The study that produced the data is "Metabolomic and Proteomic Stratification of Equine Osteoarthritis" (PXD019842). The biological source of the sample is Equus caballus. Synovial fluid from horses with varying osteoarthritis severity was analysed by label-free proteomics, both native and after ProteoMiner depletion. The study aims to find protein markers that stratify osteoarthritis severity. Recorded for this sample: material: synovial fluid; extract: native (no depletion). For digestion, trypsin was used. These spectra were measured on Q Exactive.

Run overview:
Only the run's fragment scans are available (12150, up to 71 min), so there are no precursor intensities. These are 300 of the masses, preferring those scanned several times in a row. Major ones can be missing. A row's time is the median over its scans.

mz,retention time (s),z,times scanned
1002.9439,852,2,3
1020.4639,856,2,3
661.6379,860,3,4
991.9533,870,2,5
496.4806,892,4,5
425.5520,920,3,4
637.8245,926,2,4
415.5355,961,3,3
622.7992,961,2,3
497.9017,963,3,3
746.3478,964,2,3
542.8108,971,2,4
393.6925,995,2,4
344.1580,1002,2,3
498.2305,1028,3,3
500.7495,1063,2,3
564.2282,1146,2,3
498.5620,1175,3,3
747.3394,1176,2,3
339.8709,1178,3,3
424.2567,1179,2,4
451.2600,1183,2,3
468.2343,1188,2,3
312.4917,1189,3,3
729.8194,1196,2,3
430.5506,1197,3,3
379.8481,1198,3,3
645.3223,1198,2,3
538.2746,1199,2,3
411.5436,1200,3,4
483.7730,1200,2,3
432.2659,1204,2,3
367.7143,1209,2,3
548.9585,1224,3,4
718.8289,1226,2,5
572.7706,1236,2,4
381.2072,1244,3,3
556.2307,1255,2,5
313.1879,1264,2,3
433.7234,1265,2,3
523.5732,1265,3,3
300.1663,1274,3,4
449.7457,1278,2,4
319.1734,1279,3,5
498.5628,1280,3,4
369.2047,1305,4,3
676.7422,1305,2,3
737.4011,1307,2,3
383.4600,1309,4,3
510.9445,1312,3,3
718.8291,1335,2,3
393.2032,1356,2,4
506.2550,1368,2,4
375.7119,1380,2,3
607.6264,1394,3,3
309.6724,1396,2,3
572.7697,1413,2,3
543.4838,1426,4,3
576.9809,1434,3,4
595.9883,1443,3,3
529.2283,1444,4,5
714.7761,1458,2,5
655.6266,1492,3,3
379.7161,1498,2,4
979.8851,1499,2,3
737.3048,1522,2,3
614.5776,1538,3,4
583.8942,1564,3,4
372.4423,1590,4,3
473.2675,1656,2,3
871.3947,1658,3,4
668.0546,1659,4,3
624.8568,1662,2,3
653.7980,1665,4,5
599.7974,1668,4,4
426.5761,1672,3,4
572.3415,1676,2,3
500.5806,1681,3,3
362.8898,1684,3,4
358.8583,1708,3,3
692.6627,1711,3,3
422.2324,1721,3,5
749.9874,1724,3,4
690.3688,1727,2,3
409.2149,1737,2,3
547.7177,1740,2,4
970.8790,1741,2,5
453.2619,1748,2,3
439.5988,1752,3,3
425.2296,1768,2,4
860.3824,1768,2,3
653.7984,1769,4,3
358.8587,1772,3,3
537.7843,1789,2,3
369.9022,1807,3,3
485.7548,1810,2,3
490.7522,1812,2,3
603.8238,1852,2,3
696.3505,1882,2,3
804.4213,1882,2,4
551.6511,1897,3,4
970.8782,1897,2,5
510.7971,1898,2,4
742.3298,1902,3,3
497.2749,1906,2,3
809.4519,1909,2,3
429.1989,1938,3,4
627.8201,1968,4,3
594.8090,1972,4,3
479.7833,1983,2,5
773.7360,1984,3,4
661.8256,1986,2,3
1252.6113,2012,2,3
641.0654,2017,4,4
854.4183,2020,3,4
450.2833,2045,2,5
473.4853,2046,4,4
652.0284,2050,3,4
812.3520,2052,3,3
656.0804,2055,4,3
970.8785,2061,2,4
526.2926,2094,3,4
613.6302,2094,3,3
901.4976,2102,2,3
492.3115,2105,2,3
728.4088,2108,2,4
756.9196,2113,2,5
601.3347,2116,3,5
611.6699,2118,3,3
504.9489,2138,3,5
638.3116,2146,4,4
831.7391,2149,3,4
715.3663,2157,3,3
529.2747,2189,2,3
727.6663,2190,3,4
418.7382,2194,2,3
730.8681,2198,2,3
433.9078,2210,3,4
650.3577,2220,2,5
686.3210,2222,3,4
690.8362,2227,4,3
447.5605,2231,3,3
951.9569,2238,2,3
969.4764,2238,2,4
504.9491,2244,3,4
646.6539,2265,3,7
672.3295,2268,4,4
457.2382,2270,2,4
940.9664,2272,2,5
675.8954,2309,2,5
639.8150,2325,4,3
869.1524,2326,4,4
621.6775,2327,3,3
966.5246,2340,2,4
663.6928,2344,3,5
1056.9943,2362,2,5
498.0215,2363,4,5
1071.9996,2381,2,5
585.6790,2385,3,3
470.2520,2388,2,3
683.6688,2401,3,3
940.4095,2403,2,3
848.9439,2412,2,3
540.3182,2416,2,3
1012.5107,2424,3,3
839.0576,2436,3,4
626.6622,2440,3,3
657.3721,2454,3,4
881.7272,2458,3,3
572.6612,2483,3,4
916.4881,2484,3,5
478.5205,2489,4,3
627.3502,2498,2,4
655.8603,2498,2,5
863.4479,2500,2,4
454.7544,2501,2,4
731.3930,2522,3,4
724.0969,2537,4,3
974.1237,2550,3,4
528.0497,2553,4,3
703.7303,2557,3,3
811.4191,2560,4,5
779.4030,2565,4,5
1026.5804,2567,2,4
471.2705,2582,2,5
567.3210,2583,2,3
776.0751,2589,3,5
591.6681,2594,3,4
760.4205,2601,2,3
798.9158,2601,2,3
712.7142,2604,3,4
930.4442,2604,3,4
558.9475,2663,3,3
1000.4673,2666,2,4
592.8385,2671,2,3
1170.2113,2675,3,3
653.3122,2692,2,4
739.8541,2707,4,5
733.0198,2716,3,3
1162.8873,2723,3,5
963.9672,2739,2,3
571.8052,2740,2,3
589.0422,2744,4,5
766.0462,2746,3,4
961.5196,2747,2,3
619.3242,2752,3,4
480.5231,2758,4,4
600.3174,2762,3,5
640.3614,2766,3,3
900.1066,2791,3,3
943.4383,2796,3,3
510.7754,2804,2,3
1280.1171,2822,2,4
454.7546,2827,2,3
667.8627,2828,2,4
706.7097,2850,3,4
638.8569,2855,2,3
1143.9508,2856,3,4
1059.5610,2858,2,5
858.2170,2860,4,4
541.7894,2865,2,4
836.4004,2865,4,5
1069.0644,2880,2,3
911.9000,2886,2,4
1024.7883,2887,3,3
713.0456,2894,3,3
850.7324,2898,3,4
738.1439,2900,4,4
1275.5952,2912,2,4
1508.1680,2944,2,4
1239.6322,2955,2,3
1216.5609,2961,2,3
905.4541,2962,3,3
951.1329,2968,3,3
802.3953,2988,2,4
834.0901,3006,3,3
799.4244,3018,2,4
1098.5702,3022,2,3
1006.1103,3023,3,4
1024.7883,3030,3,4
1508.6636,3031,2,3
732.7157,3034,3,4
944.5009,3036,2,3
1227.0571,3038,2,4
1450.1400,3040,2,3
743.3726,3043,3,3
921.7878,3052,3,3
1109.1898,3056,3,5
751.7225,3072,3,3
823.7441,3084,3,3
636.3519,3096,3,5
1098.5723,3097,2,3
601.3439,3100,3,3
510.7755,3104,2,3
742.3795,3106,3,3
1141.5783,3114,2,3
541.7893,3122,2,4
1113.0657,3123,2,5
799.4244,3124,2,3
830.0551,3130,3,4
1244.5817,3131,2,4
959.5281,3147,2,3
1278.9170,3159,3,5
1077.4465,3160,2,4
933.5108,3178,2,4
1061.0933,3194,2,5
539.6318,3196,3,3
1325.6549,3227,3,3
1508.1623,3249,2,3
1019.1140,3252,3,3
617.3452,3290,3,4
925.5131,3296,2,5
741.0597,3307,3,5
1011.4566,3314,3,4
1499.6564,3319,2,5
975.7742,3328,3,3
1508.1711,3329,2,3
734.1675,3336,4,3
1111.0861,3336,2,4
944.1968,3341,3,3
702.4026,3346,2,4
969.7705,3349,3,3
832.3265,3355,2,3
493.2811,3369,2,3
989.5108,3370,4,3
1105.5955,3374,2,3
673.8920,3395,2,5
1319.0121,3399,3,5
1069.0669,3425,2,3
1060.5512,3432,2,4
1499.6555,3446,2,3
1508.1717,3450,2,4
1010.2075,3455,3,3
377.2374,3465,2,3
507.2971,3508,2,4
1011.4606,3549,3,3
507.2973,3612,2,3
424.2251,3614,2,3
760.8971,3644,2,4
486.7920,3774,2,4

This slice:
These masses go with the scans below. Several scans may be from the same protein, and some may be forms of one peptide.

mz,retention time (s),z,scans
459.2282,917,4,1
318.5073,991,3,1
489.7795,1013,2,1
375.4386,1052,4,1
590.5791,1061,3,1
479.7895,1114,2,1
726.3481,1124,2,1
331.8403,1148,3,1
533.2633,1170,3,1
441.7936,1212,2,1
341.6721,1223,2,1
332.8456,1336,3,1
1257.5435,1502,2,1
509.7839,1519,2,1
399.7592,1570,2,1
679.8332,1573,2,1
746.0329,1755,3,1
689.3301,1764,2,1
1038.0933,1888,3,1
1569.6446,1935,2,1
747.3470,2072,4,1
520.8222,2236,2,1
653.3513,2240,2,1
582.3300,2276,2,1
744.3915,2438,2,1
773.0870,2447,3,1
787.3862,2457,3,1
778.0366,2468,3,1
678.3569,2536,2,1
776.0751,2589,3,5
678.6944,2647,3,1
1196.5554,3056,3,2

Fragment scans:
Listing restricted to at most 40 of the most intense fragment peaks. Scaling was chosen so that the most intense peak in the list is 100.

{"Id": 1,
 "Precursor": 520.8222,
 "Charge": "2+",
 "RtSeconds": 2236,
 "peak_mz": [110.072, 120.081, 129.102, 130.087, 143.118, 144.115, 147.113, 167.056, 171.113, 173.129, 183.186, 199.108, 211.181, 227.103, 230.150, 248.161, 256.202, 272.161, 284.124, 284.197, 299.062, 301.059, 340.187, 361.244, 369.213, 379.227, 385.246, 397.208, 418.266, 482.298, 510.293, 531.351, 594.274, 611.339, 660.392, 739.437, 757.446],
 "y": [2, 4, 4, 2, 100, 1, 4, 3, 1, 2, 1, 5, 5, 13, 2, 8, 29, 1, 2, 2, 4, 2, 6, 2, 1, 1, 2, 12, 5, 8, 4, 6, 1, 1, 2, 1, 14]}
Best hit: (cam)-ILPELGITK - highly likely
Source protein: Serpin family A member 1 (SERPINA1, F7CYP1)
Ions assigned:
y(1)-H2O	129.10
y(1)-NH3	130.09
a(1)	143.12
y(1)	147.11
b(1)	171.11
int(PE-CO)	199.11
int(PE)	227.10
y(2)-H2O	230.15
y(2)	248.16
a(2)	256.20
int(GIT)	272.16
b(2)	284.20
int(LPE)	340.19
y(3)	361.24
y(7) 2+	379.23
int(LGIT)	385.25
int(PELG)	397.21
y(4)	418.27
a(4)	482.30
b(4)	510.29
y(5)	531.35
int(PELGIT)	611.34
y(6)	660.39
y(7)-H2O	739.44
y(7)	757.45

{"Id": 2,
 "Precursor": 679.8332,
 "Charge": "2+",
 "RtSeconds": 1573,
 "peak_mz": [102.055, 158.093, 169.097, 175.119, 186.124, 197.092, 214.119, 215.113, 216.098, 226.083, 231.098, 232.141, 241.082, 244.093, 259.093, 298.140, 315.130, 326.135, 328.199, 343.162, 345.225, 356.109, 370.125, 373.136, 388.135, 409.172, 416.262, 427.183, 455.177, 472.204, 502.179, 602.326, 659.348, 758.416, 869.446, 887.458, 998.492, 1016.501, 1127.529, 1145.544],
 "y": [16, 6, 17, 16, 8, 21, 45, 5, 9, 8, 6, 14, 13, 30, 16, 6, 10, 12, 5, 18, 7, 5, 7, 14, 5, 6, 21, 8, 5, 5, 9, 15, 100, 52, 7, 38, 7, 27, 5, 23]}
Best hit: VNEEEVGGEALGR - almost certain
Source protein: Hemoglobin subunit beta (HBB, P02062) (or a close relative)
Ions assigned:
imm(E)	102.06
y(1)-NH3	158.09
y(1)	175.12
a(2)	186.12
b(2)-NH3	197.09
b(2)	214.12
y(2)-NH3	215.11
int(NE-CO)	216.10
int(NE-H2O)	226.08
int(EE-CO)	231.10
y(2)	232.14
int(EE-H2O)	241.08
int(NE)	244.09
int(EE)	259.09
int(GGEA)	315.13
b(3)-NH3	326.14
y(3)-NH3	328.20
b(3)	343.16
y(3)	345.23
int(EEE-H2O)	370.13
int(NEE)	373.14
int(EEE)	388.14
y(4)	416.26
b(4)-NH3	455.18
b(4)	472.20
int(NEEE)	502.18
y(6)	602.33
y(7)	659.35
y(8)	758.42
y(9)-H2O	869.45
y(9)	887.46
y(10)-H2O	998.49
y(10)	1016.50
b(11)	1127.53
y(11)	1145.54

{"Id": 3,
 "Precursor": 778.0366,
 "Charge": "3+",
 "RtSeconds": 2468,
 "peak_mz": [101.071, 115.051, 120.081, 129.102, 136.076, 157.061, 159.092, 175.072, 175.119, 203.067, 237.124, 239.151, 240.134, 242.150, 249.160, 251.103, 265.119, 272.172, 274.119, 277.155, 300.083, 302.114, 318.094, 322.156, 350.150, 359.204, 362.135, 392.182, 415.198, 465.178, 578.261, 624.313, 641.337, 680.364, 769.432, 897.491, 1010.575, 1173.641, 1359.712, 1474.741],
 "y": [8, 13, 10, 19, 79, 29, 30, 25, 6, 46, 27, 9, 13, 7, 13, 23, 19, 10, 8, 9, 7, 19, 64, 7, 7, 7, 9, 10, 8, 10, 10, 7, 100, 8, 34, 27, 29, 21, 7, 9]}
Best hit: SDDYTYLDWYLQKPGQSPR - almost certain
Source protein: Ig-like domain-containing protein (A0A3Q2GTT0)
Ions assigned:
imm(Q)	101.07
imm(Y)	136.08
imm(W)	159.09
a(2)	175.07
y(1)	175.12
b(2)	203.07
int(YT-CO)	237.12
int(LQ)	242.15
int(YL-CO)	249.16
int(YT)	265.12
y(2)	272.17
int(DW-CO)	274.12
int(YL)	277.16
b(3)-H2O	300.08
int(DW)	302.11
b(3)	318.09
int(WY-CO)	322.16
int(WY)	350.15
y(3)	359.20
int(YLD)	392.18
int(LDW)	415.20
int(DWY)	465.18
int(YLDW)	578.26
y(6)-NH3	624.31
y(6)	641.34
y(11) 2+	680.36
y(7)	769.43
y(8)	897.49
y(9)	1010.58
y(10)	1173.64
y(11)	1359.71
y(12)	1474.74

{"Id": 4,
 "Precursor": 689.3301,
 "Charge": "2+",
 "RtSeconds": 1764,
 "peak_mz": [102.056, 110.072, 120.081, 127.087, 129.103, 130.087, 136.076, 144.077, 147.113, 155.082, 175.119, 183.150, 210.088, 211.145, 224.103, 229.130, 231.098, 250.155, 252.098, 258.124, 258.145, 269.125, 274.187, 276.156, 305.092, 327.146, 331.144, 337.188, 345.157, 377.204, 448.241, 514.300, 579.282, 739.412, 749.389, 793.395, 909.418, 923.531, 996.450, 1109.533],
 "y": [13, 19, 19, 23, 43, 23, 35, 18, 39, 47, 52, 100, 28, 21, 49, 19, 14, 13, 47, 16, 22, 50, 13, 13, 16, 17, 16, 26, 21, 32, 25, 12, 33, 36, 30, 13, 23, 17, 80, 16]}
Best hit: NGPISC(cam)GIMATEK - almost certain
Source protein: Cathepsin Z (CTSZ, A0A3Q2GZB6)
Ions assigned:
imm(E)	102.06
y(1)-H2O	129.10
y(1)-NH3	130.09
a(2)	144.08
y(1)	147.11
b(3)-NH3	252.10
y(2)-H2O	258.15
b(3)	269.13
y(2)	276.16
int(SC(cam)G)	305.09
int(C(cam)GI)	331.14
y(3)	377.20
y(4)	448.24
y(5)	579.28
y(7)	749.39
y(8)	909.42
y(9)	996.45
y(10)	1109.53

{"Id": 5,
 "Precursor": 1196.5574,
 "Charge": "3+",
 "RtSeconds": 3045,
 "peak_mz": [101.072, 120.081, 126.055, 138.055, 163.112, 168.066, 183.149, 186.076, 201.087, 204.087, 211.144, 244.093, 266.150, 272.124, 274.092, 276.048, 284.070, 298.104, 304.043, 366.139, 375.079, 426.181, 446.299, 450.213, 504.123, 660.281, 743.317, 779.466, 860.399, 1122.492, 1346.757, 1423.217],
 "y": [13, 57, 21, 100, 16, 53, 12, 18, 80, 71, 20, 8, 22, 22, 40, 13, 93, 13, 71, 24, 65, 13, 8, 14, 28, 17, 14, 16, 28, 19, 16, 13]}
Best hit: unassigned

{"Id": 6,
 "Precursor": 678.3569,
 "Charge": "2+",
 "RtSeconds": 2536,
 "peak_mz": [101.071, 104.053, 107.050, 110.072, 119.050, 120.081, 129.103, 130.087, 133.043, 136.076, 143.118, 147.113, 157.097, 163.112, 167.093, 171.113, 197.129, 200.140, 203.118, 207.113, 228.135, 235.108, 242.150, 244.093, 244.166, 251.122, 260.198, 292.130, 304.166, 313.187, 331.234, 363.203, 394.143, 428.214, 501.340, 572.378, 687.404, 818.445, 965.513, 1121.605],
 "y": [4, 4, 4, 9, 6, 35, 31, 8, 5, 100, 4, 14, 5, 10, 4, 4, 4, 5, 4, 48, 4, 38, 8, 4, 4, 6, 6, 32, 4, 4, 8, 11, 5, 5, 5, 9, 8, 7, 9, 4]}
Best hit: YAGVFMDAGLALK - almost certain
Source protein: Complement C3 (C3, A0A9L0RG95)
Ions assigned:
imm(M)	104.05
imm(F)	120.08
y(1)-H2O	129.10
y(1)-NH3	130.09
imm(Y)	136.08
int(GL-CO)	143.12
y(1)	147.11
int(GV)	157.10
int(GL)	171.11
a(2)	207.11
int(AGV)	228.14
b(2)	235.11
int(AGL)	242.15
int(DAG)	244.09
y(2)	260.20
b(3)	292.13
int(GVF)	304.17
int(AGLA)	313.19
y(3)	331.23
int(FMD)	394.14
y(5)	501.34
y(6)	572.38
y(7)	687.40
y(8)	818.45
y(9)	965.51
y(11)	1121.61

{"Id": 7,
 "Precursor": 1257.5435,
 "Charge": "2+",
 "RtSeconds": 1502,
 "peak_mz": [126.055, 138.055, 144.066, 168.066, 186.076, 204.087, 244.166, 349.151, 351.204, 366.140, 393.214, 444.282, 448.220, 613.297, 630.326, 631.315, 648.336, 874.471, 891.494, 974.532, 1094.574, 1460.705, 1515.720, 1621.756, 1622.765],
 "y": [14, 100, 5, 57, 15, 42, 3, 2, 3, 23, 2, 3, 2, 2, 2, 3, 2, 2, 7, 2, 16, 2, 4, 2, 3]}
Best hit: YAN(HexNAc4Hex5)VSLPK - highly likely
Source protein: Serpin family A member 1 (SERPINA1, F7CYP1)
Ions assigned:
HexNAc fragment	138.06
HexNAc fragment	144.07
HexNAc-2H2O	168.07
HexNAc-H2O	186.08
HexNAc	204.09
y(2)	244.17
b(3)	349.15
HexHexNAc	366.14
y(4)	444.28
b(4)	448.22
b(6)-H2O	630.33
b(6)-NH3	631.32
b(6)	648.34
Y0	891.49
Y1	1094.57
Y4	1621.76
Y4 isotope	1622.77

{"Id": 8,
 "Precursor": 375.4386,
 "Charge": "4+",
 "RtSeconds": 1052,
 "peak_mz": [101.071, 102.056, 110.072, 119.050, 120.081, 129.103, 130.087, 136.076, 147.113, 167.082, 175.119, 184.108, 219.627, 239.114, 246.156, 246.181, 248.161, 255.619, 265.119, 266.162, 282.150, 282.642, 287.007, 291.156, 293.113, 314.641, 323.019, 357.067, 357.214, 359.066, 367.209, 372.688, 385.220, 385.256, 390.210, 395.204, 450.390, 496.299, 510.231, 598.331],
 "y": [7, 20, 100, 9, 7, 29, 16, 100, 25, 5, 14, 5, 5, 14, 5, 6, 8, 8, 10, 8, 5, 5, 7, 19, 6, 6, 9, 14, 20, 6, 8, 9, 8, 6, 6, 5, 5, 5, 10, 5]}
Best hit: HKEDVYENVHTK - almost certain
Source protein: Tyrosine-protein phosphatase non-receptor type (PTPN6, F6U9W6)
Ions assigned:
imm(E)	102.06
imm(H)	110.07
y(1)-H2O	129.10
y(1)-NH3	130.09
imm(Y)	136.08
y(1)	147.11
y(3)-H2O 2+	184.11
int(HT)	239.11
y(2)	248.16
b(4) 2+	255.62
int(YE-CO)	265.12
b(2)	266.16
y(5)-NH3 2+	291.16
int(YE)	293.11
a(3)	367.21
y(3)	385.22
b(3)	395.20
b(4)	510.23
y(5)	598.33

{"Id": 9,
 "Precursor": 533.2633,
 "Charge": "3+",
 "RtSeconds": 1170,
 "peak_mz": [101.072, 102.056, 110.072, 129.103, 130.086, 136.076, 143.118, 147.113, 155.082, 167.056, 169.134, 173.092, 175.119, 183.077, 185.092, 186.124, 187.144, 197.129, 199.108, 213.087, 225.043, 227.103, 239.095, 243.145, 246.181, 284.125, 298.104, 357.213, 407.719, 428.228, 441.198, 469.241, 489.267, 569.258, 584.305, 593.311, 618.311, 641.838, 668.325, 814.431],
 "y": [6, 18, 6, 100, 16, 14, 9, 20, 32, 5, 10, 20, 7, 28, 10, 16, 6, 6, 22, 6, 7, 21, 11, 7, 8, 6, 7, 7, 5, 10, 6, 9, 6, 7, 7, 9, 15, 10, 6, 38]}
Best hit: EADPEGGKPVEDQVK - almost certain
Source protein: Calpastatin (CAST, A0A3Q2LD09)
Ions assigned:
imm(Q)	101.07
a(1)	102.06
y(1)-H2O	129.10
y(1)-NH3	130.09
y(1)	147.11
a(2)	173.09
b(2)-H2O	183.08
int(GGK)	243.15
y(2)	246.18
int(ADP)	284.13
b(3)-H2O	298.10
y(3)-NH3	357.21
y(7) 2+	407.72
y(12) 3+	428.23
int(PVED)	441.20
int(PEGGK)	469.24
y(4)	489.27
int(PVEDQ)	569.26
y(11)-H2O 2+	584.31
y(11) 2+	593.31
y(5)	618.31
y(12) 2+	641.84
int(PVEDQV)	668.33
y(7)	814.43

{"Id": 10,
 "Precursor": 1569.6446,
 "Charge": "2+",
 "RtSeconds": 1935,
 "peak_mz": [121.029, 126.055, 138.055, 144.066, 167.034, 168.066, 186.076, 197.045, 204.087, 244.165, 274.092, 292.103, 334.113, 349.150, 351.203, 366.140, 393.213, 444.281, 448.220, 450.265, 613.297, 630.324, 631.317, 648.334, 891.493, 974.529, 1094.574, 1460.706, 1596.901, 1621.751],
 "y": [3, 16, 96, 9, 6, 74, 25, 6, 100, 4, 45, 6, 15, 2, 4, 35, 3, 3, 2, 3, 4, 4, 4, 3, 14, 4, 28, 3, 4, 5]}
Best hit: YAN(HexNAc5Hex4NeuAc2)VSLPK as its M+1 isotope - highly likely
Source protein: Serpin family A member 1 (SERPINA1, F7CYP1)
Ions assigned:
HexNAc fragment	138.06
HexNAc fragment	144.07
HexNAc-2H2O	168.07
HexNAc-H2O	186.08
HexNAc	204.09
y(2)	244.17
NeuAc-H2O	274.09
NeuAc	292.10
b(3)	349.15
HexHexNAc	366.14
y(4)	444.28
b(4)	448.22
b(6)-H2O	630.32
b(6)	648.33
Y0	891.49
Y1	1094.57
Y4	1621.75

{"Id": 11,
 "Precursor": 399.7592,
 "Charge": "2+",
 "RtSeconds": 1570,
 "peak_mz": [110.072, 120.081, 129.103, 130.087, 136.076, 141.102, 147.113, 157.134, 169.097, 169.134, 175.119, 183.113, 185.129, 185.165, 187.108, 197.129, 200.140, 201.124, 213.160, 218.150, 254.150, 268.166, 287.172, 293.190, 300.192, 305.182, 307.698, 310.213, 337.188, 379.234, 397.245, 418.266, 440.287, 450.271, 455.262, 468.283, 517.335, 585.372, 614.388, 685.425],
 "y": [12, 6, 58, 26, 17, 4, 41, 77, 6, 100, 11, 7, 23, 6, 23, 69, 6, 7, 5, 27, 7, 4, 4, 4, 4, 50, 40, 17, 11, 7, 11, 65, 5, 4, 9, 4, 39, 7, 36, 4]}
Best hit: LAPVLSAK - almost certain
Source protein: Transaldolase (TALDO1, F7BA40)
Ions assigned:
y(1)-H2O	129.10
y(1)-NH3	130.09
int(AP-CO)	141.10
y(1)	147.11
a(2)	157.13
int(AP)	169.10
int(PV-CO)	169.13
b(2)	185.13
int(VL-CO)	185.17
int(PV)	197.13
y(2)-H2O	200.14
y(2)-NH3	201.12
int(VL)	213.16
y(2)	218.15
int(APV)	268.17
y(3)-H2O	287.17
int(VLS)	300.19
y(3)	305.18
y(6) 2+	307.70
int(PVL)	310.21
int(PVLS)	397.25
y(4)	418.27
int(PVLSA)	468.28
y(5)	517.34
y(6)	614.39
y(7)	685.43

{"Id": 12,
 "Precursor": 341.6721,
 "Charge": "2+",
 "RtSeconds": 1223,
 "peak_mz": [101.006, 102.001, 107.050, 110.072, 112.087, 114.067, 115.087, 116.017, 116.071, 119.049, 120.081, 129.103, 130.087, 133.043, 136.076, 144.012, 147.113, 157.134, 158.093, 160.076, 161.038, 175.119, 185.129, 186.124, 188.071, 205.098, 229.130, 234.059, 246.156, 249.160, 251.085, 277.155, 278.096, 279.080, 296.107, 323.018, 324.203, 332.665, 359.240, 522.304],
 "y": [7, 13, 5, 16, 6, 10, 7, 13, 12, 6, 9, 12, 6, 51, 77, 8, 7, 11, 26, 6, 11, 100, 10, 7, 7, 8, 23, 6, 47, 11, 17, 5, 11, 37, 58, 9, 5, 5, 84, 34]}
Best hit: no confident match

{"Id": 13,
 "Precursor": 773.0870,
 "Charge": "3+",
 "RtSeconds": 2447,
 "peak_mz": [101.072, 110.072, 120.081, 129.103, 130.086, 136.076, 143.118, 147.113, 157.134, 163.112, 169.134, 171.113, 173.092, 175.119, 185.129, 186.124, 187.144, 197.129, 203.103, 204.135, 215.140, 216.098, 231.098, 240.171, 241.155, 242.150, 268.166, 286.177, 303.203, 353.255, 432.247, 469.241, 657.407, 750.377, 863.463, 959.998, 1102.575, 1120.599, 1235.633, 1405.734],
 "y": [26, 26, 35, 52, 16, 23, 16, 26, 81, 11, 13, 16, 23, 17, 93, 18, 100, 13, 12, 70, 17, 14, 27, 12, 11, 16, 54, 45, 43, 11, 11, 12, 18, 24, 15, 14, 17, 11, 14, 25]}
Best hit: LATLGGSQALGLDKEIGNFEVGK - almost certain
Source protein: Guanine deaminase (GDA, A0A9L0RZV4)
Ions assigned:
imm(Q)	101.07
imm(F)	120.08
y(1)-H2O	129.10
y(1)-NH3	130.09
int(LG-CO)	143.12
y(1)	147.11
a(2)	157.13
int(LG)	171.11
int(AT)	173.09
b(2)	185.13
y(2)-H2O	186.12
int(TL-CO)	187.14
int(TL-H2O)	197.13
y(2)	204.14
int(TL)	215.14
int(SQ)	216.10
int(ALG)	242.15
b(3)-H2O	268.17
b(3)	286.18
y(3)	303.20
y(4)	432.25
y(7)	750.38
y(8)	863.46
y(19) 2+	960.00
y(22) 2+	1102.58
y(10)	1120.60
y(11)	1235.63
y(13)	1405.73

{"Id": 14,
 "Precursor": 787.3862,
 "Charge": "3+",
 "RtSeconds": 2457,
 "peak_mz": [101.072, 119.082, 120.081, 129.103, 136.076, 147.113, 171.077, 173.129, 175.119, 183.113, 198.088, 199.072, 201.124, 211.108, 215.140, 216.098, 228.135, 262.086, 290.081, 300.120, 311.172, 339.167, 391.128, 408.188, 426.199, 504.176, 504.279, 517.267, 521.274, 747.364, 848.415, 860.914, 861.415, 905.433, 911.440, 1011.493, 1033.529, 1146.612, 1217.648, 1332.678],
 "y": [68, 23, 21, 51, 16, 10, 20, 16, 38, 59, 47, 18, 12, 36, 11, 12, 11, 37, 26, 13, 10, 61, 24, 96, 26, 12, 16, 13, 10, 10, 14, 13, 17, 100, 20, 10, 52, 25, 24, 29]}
Best hit: (pyro)-QVQSLTC(cam)EVDALKGTNESLER - almost certain
Source protein: Vimentin (VIM, F7B5C4)
Ions assigned:
imm(Q)	101.07
int(SL-CO)	173.13
y(1)	175.12
a(2)	183.11
int(QS-H2O)	198.09
int(SL)	201.12
b(2)	211.11
int(LT)	215.14
int(QS)	216.10
int(VQ)	228.14
int(TC(cam))	262.09
int(C(cam)E)	290.08
a(3)	311.17
b(3)	339.17
int(TC(cam)E)	391.13
b(4)-H2O	408.19
b(4)	426.20
int(C(cam)EVD)	504.18
y(4)	504.28
y(9) 2+	517.27
b(5)-H2O	521.27
y(6)	747.36
y(7)	848.42
y(15) 2+	860.91
y(15) 2+ isotope	861.42
y(8)	905.43
y(16) 2+	911.44
y(18) 2+	1011.49
y(9)	1033.53
y(10)	1146.61
y(11)	1217.65
y(12)	1332.68

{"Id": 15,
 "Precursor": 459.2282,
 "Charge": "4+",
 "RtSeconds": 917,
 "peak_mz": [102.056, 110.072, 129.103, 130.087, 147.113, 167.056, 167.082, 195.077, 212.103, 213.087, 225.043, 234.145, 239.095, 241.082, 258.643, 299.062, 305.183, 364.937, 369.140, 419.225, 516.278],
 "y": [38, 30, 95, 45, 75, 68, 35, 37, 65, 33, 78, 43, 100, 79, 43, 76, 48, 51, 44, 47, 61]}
Best hit: QEEAPGHRPTTNPNASK - highly likely
Source protein: Cysteine and glycine-rich protein 1 (CSRP1, A0A9L0SM87)
Ions assigned:
imm(E)	102.06
imm(H)	110.07
y(1)-H2O	129.10
y(1)-NH3	130.09
y(1)	147.11
int(NP)	212.10
y(2)	234.15
b(2)-NH3	241.08
y(5) 2+	258.64
y(3)	305.18
b(3)-H2O	369.14
y(4)	419.23
y(5)	516.28

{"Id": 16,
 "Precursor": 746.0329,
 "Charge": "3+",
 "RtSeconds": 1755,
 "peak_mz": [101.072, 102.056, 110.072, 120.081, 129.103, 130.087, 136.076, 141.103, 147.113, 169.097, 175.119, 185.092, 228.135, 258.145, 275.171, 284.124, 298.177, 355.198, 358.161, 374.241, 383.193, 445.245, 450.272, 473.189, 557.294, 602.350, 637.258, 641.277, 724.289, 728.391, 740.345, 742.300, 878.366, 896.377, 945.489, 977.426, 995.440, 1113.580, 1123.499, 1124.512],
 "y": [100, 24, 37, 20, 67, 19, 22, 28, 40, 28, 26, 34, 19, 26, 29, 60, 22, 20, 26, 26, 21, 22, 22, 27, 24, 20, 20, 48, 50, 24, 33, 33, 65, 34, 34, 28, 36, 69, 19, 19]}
Best hit: ETGTEHSPGVQPADVEEVVQK - highly likely
Source protein: Mth938 domain-containing protein (AAMDC, A0A9L0TDY1)
Ions assigned:
imm(Q)	101.07
a(1)	102.06
imm(H)	110.07
y(1)-H2O	129.10
y(1)-NH3	130.09
int(PA-CO)	141.10
y(1)	147.11
int(PA)	169.10
int(SP)	185.09
int(VQ)	228.14
y(2)-NH3	258.15
y(2)	275.17
int(PAD)	284.12
int(VEE)	358.16
y(3)	374.24
int(PADV)	383.19
int(DVEE)	473.19
y(10) 2+	557.29
y(5)	602.35
b(6)-H2O	637.26
int(PADVEE)	641.28
b(7)-H2O	724.29
b(7)	742.30
b(9)-H2O	878.37
b(9)	896.38
y(8)	945.49
b(10)-H2O	977.43
b(10)	995.44
y(10)	1113.58
b(11)	1123.50
b(11) isotope	1124.51

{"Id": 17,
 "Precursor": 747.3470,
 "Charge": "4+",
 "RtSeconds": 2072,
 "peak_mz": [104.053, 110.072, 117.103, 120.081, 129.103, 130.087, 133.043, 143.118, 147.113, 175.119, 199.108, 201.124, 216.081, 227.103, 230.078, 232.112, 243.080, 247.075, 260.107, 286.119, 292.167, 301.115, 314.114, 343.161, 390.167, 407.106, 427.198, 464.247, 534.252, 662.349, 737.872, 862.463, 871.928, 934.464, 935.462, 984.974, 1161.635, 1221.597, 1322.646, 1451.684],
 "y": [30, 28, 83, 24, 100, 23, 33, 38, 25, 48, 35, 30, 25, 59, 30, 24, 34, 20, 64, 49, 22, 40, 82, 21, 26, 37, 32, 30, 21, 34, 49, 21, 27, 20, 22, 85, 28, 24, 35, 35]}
Best hit: VC(cam)MDLNDAVPEYKETTEESIKETER - highly likely
Source protein: Guanine deaminase (GDA, A0A9L0RZV4)
Ions assigned:
imm(M)	104.05
imm(C(cam))	133.04
y(1)	175.12
a(2)	232.11
b(2)	260.11
int(NDA)	301.12
int(DLN)	343.16
int(PEY)	390.17
int(C(cam)MD)	407.11
y(4)	534.25
y(5)	662.35
y(7)	862.46
y(14) 2+	871.93
y(16) 2+	984.97
y(10)	1221.60
y(11)	1322.65
y(12)	1451.68

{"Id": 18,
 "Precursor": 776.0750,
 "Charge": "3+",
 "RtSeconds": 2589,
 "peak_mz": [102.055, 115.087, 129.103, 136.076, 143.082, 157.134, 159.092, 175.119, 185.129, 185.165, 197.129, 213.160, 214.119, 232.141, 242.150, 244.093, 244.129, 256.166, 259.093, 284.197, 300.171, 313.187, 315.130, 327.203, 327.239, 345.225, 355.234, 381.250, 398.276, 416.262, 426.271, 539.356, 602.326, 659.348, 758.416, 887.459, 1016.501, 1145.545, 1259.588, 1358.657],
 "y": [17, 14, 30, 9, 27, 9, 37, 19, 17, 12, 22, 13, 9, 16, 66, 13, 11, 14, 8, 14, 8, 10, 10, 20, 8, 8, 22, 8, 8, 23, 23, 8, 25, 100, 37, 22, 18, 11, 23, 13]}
Against scan 2, this peptide measures about 967.55 Da heavier. The peaks in common include scan 2's y(3), y(4), y(6), y(7), y(8), y(9), y(10) and y(11).
Best hit: AAVLALWDKVNEEEVGGEALGR - almost certain
Source protein: Hemoglobin subunit beta (HBB, P02062) (or a close relative)
Ions assigned:
imm(E)	102.06
a(2)	115.09
b(2)	143.08
int(LA-CO)	157.13
imm(W)	159.09
y(1)	175.12
int(LA)	185.13
int(VL-CO)	185.17
int(VL)	213.16
int(VN)	214.12
y(2)	232.14
b(3)	242.15
int(NE)	244.09
int(DK)	244.13
int(EE)	259.09
int(AVL)	284.20
int(LW)	300.17
int(GGEA)	315.13
a(4)	327.24
y(3)	345.23
b(4)	355.23
a(5)	398.28
y(4)	416.26
b(5)	426.27
b(6)	539.36
y(6)	602.33
y(7)	659.35
y(8)	758.42
y(9)	887.46
y(10)	1016.50
y(11)	1145.55
y(12)	1259.59
y(13)	1358.66

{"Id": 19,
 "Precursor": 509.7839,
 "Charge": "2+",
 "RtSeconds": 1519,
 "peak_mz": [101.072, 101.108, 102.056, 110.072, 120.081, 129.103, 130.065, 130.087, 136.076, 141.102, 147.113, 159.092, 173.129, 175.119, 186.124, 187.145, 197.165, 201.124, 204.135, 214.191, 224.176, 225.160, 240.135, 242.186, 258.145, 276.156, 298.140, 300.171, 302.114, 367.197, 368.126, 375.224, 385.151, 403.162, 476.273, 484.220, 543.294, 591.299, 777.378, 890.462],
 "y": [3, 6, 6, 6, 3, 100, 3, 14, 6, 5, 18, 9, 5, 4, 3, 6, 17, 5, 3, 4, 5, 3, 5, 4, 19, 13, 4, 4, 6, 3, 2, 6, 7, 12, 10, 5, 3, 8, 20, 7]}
Best hit: KIWDTVEK - almost certain
Source protein: Complement C3 (C3, A0A9L0RG95)
Ions assigned:
a(1)	101.11
imm(E)	102.06
y(1)-H2O	129.10
y(1)-NH3	130.09
y(1)	147.11
imm(W)	159.09
int(TV-CO)	173.13
int(TV)	201.12
a(2)	214.19
b(2)-H2O	224.18
b(2)-NH3	225.16
b(2)	242.19
y(2)-H2O	258.15
y(2)	276.16
int(IW)	300.17
int(WD)	302.11
y(3)	375.22
int(WDT-H2O)	385.15
int(WDT)	403.16
y(4)	476.27
b(4)	543.29
y(5)	591.30
y(6)	777.38
y(7)	890.46

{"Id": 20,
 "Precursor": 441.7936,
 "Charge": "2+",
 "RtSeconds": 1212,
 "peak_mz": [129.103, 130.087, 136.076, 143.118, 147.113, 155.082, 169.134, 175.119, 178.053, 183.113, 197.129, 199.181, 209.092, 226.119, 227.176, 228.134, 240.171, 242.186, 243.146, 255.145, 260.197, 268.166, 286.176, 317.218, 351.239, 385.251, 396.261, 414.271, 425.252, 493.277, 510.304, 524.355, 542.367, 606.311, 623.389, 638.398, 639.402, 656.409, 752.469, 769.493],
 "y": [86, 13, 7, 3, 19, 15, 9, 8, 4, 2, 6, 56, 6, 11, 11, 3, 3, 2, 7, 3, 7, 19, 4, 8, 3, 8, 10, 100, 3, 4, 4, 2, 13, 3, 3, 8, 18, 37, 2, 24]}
Best hit: ILNKPGLK - almost certain
Source protein: Aldo-keto reductase family 1 member B1 (AKR1B1, A0A3Q2HCD2) (or a close relative)
Ions assigned:
y(1)-H2O	129.10
y(1)-NH3	130.09
y(1)	147.11
int(PG)	155.08
a(2)	199.18
b(2)	227.18
int(LN)	228.13
y(2)-H2O	242.19
int(NK)	243.15
y(2)	260.20
int(PGL)	268.17
y(3)	317.22
y(7) 2+	385.25
y(4)-H2O	396.26
y(4)	414.27
y(5)	542.37
b(6)	623.39
y(6)	656.41
y(7)-NH3	752.47
y(7)	769.49

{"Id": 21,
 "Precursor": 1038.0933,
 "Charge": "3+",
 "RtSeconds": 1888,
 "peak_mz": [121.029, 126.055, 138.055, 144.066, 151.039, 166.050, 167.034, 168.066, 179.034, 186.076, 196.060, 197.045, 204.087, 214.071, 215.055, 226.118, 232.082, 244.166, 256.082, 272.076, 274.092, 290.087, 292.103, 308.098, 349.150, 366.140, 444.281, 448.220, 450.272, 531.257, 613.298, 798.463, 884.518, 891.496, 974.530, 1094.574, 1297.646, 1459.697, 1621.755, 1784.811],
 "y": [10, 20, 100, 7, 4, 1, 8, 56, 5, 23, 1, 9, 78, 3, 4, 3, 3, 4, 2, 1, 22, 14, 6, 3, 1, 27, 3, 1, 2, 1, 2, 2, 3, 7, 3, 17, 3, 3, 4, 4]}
Best hit: YAN(HexNAc4Hex5NeuAc1NeuGc1)VSLPK - highly likely
Source protein: Serpin family A member 1 (SERPINA1, F7CYP1)
Ions assigned:
HexNAc fragment	138.06
HexNAc fragment	144.07
HexNAc-2H2O	168.07
HexNAc-H2O	186.08
HexNAc	204.09
y(2)	244.17
NeuAc-H2O	274.09
NeuGc-H2O	290.09
NeuAc	292.10
NeuGc	308.10
b(3)	349.15
HexHexNAc	366.14
y(4)	444.28
b(4)	448.22
Y0	891.50
Y1	1094.57
Y2	1297.65
Y3	1459.70
Y4	1621.76

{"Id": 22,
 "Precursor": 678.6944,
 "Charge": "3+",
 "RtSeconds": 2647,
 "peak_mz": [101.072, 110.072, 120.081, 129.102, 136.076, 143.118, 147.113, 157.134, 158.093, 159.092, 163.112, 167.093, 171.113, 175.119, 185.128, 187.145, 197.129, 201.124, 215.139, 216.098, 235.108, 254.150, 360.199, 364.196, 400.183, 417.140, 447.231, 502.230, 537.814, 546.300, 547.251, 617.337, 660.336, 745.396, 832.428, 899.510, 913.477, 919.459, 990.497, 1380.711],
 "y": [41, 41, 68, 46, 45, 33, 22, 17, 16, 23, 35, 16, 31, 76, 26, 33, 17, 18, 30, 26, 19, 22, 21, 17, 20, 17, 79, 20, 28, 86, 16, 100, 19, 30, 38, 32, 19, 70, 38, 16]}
Best hit: LGNDFLGITLASSQAVSNAR - almost certain
Source protein: Glyoxalase domain-containing protein 4 (GLOD4, K9KCF1)
Ions assigned:
imm(Q)	101.07
imm(F)	120.08
a(2)	143.12
int(LA-CO)	157.13
y(1)-NH3	158.09
b(2)	171.11
y(1)	175.12
int(LA)	185.13
int(IT-CO)	187.15
int(IT-H2O)	197.13
int(IT)	215.14
int(SQ)	216.10
y(3)	360.20
y(7)-H2O 2+	364.20
b(4)	400.18
y(4)	447.23
y(5)	546.30
b(5)	547.25
y(6)	617.34
b(6)	660.34
y(7)	745.40
y(8)	832.43
b(9)-H2O	913.48
y(9)	919.46
y(10)	990.50

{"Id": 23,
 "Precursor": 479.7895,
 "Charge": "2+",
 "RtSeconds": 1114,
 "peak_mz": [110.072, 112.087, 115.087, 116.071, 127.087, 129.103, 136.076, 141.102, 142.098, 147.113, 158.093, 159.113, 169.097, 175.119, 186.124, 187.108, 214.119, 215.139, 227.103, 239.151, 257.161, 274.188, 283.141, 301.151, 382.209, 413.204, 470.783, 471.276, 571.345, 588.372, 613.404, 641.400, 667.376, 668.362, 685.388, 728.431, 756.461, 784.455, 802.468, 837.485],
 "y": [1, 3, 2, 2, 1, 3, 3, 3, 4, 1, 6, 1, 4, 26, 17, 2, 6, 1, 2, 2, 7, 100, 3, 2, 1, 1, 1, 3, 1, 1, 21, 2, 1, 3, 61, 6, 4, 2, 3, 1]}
Best hit: no peptide assigned

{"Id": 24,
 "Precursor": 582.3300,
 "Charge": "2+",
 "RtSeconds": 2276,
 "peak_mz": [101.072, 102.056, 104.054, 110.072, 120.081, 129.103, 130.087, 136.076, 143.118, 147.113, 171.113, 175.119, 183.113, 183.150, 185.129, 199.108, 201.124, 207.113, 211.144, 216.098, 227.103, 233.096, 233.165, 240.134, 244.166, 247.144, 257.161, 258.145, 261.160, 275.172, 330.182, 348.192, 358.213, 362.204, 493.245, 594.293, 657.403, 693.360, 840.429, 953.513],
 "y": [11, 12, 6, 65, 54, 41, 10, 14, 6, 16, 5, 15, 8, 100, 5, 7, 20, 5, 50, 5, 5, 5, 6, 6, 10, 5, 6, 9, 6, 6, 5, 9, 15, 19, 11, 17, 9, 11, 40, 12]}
Best hit: IPIFVTMSQK - almost certain
Source protein: Transmembrane glycoprotein NMB (GPNMB, A0A3Q2KSV4)
Ions assigned:
imm(Q)	101.07
imm(M)	104.05
imm(F)	120.08
y(1)-H2O	129.10
y(1)-NH3	130.09
y(1)	147.11
int(VT-H2O)	183.11
a(2)	183.15
int(VT)	201.12
b(2)	211.14
int(SQ)	216.10
int(TM)	233.10
int(IF-CO)	233.17
int(FV)	247.14
y(2)-H2O	257.16
y(2)-NH3	258.15
int(IF)	261.16
y(2)	275.17
int(FVT-H2O)	330.18
int(FVT)	348.19
int(PIF)	358.21
y(3)	362.20
y(4)	493.25
y(5)	594.29
y(6)	693.36
y(7)	840.43
y(8)	953.51

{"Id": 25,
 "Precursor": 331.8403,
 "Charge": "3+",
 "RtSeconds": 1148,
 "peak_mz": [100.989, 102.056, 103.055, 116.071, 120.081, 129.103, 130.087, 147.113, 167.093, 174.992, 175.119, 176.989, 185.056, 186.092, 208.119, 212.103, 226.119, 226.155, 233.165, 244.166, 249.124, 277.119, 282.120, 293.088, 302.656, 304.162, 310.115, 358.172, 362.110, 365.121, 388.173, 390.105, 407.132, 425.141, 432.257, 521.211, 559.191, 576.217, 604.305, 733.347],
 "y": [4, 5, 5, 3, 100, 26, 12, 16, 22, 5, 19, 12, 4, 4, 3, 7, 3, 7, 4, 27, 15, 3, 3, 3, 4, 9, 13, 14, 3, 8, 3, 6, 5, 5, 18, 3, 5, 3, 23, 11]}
Best hit: LFEGDKER - almost certain
Source protein: Glucose-6-phosphate isomerase (GPI, A0A9L0SXU9)
Ions assigned:
imm(E)	102.06
imm(F)	120.08
y(1)	175.12
y(3)-NH3 2+	208.12
a(2)	233.17
int(FE-CO)	249.12
int(FE)	277.12
y(5) 2+	302.66
y(2)	304.16
y(6)-H2O 2+	358.17
y(3)	432.26
y(5)	604.31
y(6)	733.35

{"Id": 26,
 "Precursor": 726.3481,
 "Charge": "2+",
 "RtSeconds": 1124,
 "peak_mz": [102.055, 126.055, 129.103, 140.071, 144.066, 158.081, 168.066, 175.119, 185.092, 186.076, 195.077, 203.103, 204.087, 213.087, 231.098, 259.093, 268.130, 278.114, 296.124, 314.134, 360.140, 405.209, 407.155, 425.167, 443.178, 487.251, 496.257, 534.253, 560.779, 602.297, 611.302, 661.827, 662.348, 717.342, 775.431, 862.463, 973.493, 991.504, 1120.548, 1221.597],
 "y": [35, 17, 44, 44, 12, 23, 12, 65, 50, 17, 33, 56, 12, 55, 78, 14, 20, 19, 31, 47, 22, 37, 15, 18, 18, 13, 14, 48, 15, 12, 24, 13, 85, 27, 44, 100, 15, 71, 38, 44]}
Against scan 17, the neutral mass is about 1534.68 Da lighter. Recurring here: that scan's y(1), y(4), y(5), y(7) and y(10).
Best hit: ETTEESIKETER - almost certain
Source protein: Guanine deaminase (GDA, A0A9L0RZV4)
Ions assigned:
a(1)	102.06
y(1)	175.12
a(2)	203.10
b(2)-H2O	213.09
b(2)	231.10
int(EE)	259.09
b(3)-H2O	314.13
int(TEE)	360.14
y(3)	405.21
b(4)-H2O	443.18
y(8)-H2O 2+	487.25
y(8) 2+	496.26
y(4)	534.25
y(9) 2+	560.78
y(10)-H2O 2+	602.30
y(10) 2+	611.30
y(11) 2+	661.83
y(5)	662.35
p-H2O 2+	717.34
y(6)	775.43
y(7)	862.46
y(8)-H2O	973.49
y(8)	991.50
y(9)	1120.55
y(10)	1221.60

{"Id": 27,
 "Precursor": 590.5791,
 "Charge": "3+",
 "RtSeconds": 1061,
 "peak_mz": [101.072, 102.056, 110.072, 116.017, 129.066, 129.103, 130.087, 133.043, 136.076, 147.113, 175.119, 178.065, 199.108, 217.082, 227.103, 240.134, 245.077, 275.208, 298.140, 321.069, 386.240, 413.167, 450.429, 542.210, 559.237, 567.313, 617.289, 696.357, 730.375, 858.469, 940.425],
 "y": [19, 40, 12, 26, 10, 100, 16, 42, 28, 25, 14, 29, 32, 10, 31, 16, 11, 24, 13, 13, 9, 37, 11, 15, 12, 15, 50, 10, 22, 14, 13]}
Best hit: PEADEC(cam)QDEEYEKK - almost certain
Source protein: Complement C3 (C3, A0A9L0RG95)
Ions assigned:
imm(Q)	101.07
imm(E)	102.06
y(1)-H2O	129.10
y(1)-NH3	130.09
imm(C(cam))	133.04
imm(Y)	136.08
y(1)	147.11
a(2)	199.11
b(2)	227.10
y(2)	275.21
b(3)	298.14
y(3)-H2O	386.24
b(4)	413.17
b(5)	542.21
y(4)	567.31
y(5)	696.36
y(7)	940.43

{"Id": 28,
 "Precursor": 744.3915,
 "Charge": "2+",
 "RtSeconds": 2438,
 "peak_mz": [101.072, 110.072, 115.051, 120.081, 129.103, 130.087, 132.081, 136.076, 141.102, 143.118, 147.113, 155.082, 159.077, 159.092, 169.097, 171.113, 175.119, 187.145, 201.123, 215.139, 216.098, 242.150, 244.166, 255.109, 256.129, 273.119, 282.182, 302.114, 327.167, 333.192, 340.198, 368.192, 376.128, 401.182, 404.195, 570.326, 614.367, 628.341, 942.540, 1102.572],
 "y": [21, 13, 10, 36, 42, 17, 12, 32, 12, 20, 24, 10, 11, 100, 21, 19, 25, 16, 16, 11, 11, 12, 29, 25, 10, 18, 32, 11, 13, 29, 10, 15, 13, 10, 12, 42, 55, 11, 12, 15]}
Best hit: GGGTLC(cam)SQLPALWK - almost certain
Source protein: Deoxyribonuclease-2-alpha (DNASE2, F7BNI3)
Ions assigned:
imm(Q)	101.07
b(2)	115.05
y(1)-H2O	129.10
y(1)-NH3	130.09
y(1)	147.11
imm(W)	159.09
int(GGT)	216.10
b(4)-H2O	255.11
b(4)	273.12
int(LPA)	282.18
y(2)	333.19
b(5)-H2O	368.19
int(C(cam)SQ)	376.13
y(5)	614.37
y(8)	942.54
y(9)	1102.57

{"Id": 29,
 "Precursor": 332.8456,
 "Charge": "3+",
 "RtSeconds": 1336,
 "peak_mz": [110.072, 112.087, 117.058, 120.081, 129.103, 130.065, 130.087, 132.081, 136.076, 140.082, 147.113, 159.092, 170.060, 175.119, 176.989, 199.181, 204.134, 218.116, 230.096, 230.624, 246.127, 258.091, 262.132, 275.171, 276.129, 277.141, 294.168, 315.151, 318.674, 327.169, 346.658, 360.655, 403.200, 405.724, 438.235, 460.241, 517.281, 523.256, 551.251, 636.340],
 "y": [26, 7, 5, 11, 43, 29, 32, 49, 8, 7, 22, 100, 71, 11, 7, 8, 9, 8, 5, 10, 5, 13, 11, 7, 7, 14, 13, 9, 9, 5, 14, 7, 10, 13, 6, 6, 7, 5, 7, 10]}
Best hit: WHRPC(cam)LK - highly likely
Source protein: Cysteine rich protein 1 (CRIP1, A0A3Q2KSQ5)
Ions assigned:
imm(H)	110.07
imm(R-NH3)	112.09
y(1)-H2O	129.10
y(1)-NH3	130.09
y(1)	147.11
imm(W)	159.09
p-NH3 3+	327.17
b(5)-NH3 2+	360.66
y(3)-NH3	403.20
y(6) 2+	405.72
y(4)	517.28
int(HRPC(cam))	551.25

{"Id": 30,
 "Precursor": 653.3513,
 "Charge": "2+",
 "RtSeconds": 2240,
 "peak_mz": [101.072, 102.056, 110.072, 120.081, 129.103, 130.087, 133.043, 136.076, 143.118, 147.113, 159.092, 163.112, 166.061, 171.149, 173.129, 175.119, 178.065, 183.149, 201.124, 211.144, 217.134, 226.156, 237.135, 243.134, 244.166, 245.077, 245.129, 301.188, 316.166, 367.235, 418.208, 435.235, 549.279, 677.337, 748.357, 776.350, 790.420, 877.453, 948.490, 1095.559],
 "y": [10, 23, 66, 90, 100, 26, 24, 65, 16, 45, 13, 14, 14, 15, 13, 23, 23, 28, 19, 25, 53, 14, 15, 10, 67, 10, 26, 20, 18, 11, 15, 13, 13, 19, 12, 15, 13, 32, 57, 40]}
Best hit: LPFASLQNPYR - almost certain
Source protein: Sushi domain-containing protein (F6XBQ7)
Ions assigned:
imm(Q)	101.07
imm(F)	120.08
imm(Y)	136.08
y(1)	175.12
a(2)	183.15
b(2)	211.14
int(PFA)	316.17
y(3)-NH3	418.21
y(3)	435.24
y(4)	549.28
y(5)	677.34
y(6)	790.42
y(7)	877.45
y(8)	948.49
y(9)	1095.56

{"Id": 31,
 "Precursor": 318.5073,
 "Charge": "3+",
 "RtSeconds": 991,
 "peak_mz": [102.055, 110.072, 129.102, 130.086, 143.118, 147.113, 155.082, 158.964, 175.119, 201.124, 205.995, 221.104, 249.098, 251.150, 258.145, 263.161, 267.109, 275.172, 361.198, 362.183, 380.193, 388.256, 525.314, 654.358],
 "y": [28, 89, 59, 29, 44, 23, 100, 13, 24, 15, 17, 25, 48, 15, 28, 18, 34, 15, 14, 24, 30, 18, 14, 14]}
Best hit: EAVEHLQK - highly likely
Ions assigned:
a(1)	102.06
imm(H)	110.07
y(1)-H2O	129.10
y(1)-NH3	130.09
y(1)	147.11
y(2)-NH3	258.15
y(4) 2+	263.16
y(2)	275.17
int(EHL-H2O)	362.18
int(EHL)	380.19
y(3)	388.26
y(4)	525.31
y(5)	654.36

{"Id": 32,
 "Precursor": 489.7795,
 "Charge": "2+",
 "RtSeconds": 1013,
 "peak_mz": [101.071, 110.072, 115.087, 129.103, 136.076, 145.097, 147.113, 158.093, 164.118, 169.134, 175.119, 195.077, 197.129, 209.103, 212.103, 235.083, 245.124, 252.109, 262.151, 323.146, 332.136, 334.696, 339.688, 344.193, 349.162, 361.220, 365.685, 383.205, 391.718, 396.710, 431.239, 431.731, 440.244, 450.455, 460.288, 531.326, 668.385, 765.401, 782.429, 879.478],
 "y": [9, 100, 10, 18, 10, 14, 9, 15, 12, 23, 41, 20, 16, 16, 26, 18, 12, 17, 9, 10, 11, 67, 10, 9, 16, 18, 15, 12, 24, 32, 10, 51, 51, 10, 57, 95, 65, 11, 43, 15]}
Best hit: VPNHAVVSR - almost certain
Source protein: Transferrin (TF, F6PKE1)
Ions assigned:
imm(H)	110.07
y(1)-NH3	158.09
a(2)	169.13
y(1)	175.12
b(2)	197.13
int(HA)	209.10
int(PN)	212.10
y(2)-NH3	245.12
int(NH)	252.11
y(2)	262.15
int(NHA)	323.15
y(6) 2+	334.70
y(3)-NH3	344.19
int(PNH)	349.16
y(3)	361.22
y(7)-NH3 2+	383.21
y(7) 2+	391.72
y(8)-H2O 2+	431.24
y(8)-NH3 2+	431.73
y(8) 2+	440.24
y(4)	460.29
y(5)	531.33
y(6)	668.39
y(7)-NH3	765.40
y(7)	782.43
y(8)	879.48

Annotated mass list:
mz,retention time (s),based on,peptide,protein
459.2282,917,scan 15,QEEAPGHRPTTNPNASK,CSRP1
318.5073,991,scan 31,EAVEHLQK,-
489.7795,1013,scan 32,VPNHAVVSR,Transferrin (F6PKE1)
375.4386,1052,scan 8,HKEDVYENVHTK,PTPN6
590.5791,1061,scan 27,PEADEC(cam)QDEEYEKK,Complement C3 (A0A9L0RG95)
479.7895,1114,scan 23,unassigned,-
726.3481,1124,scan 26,ETTEESIKETER,GDA
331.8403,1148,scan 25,LFEGDKER,GPI
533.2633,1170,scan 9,EADPEGGKPVEDQVK,CAST
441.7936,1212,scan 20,ILNKPGLK,AKR1B1 (or a close relative)
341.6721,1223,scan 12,unassigned,-
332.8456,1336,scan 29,WHRPC(cam)LK,CRIP1
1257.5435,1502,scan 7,YAN(HexNAc4Hex5)VSLPK,SERPINA1
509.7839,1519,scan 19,KIWDTVEK,Complement C3 (A0A9L0RG95)
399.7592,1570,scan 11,LAPVLSAK,TALDO1
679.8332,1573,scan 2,VNEEEVGGEALGR,HBB (or a close relative)
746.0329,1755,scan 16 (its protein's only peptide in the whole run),ETGTEHSPGVQPADVEEVVQK,AAMDC (rests on one peptide)
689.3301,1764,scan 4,NGPISC(cam)GIMATEK,CTSZ
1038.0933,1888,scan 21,YAN(HexNAc4Hex5NeuAc1NeuGc1)VSLPK,SERPINA1
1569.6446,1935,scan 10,YAN(HexNAc5Hex4NeuAc2)VSLPK as its M+1 isotope,SERPINA1
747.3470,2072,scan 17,VC(cam)MDLNDAVPEYKETTEESIKETER,GDA
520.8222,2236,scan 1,(cam)-ILPELGITK,SERPINA1
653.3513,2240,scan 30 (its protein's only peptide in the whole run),LPFASLQNPYR,Sushi domain-containing protein (F6XBQ7) (rests on one peptide)
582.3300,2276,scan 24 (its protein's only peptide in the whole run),IPIFVTMSQK,GPNMB (rests on one peptide)
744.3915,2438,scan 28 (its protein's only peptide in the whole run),GGGTLC(cam)SQLPALWK,DNASE2 (rests on one peptide)
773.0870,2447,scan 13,LATLGGSQALGLDKEIGNFEVGK,GDA
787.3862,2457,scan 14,(pyro)-QVQSLTC(cam)EVDALKGTNESLER,VIM
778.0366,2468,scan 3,SDDYTYLDWYLQKPGQSPR,Ig-like domain-containing protein (A0A3Q2GTT0)
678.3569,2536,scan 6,YAGVFMDAGLALK,Complement C3 (A0A9L0RG95)
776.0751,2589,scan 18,AAVLALWDKVNEEEVGGEALGR,HBB (or a close relative)
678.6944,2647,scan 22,LGNDFLGITLASSQAVSNAR,GLOD4
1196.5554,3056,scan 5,unassigned,-

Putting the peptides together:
- Scans 1, 7, 10 and 21: 2 peptides of Serpin family A member 1 (SERPINA1, F7CYP1). These scans cover residues 310-317 and 329-337 of its 421 residues.
- Scans 2 and 18: 2 peptides of Hemoglobin subunit beta (HBB, P02062). These scans cover residues 9-30 of its 146 residues.
- Scans 6, 19 and 27: 3 peptides of Complement C3 (C3, A0A9L0RG95). These scans cover residues 687-694, 707-719 and 1705-1718 of its 1736 residues.
- Scans 13, 17 and 26: 3 peptides of Guanine deaminase (GDA, A0A9L0RZV4). These scans cover residues 169-193 and 382-404 of its 465 residues.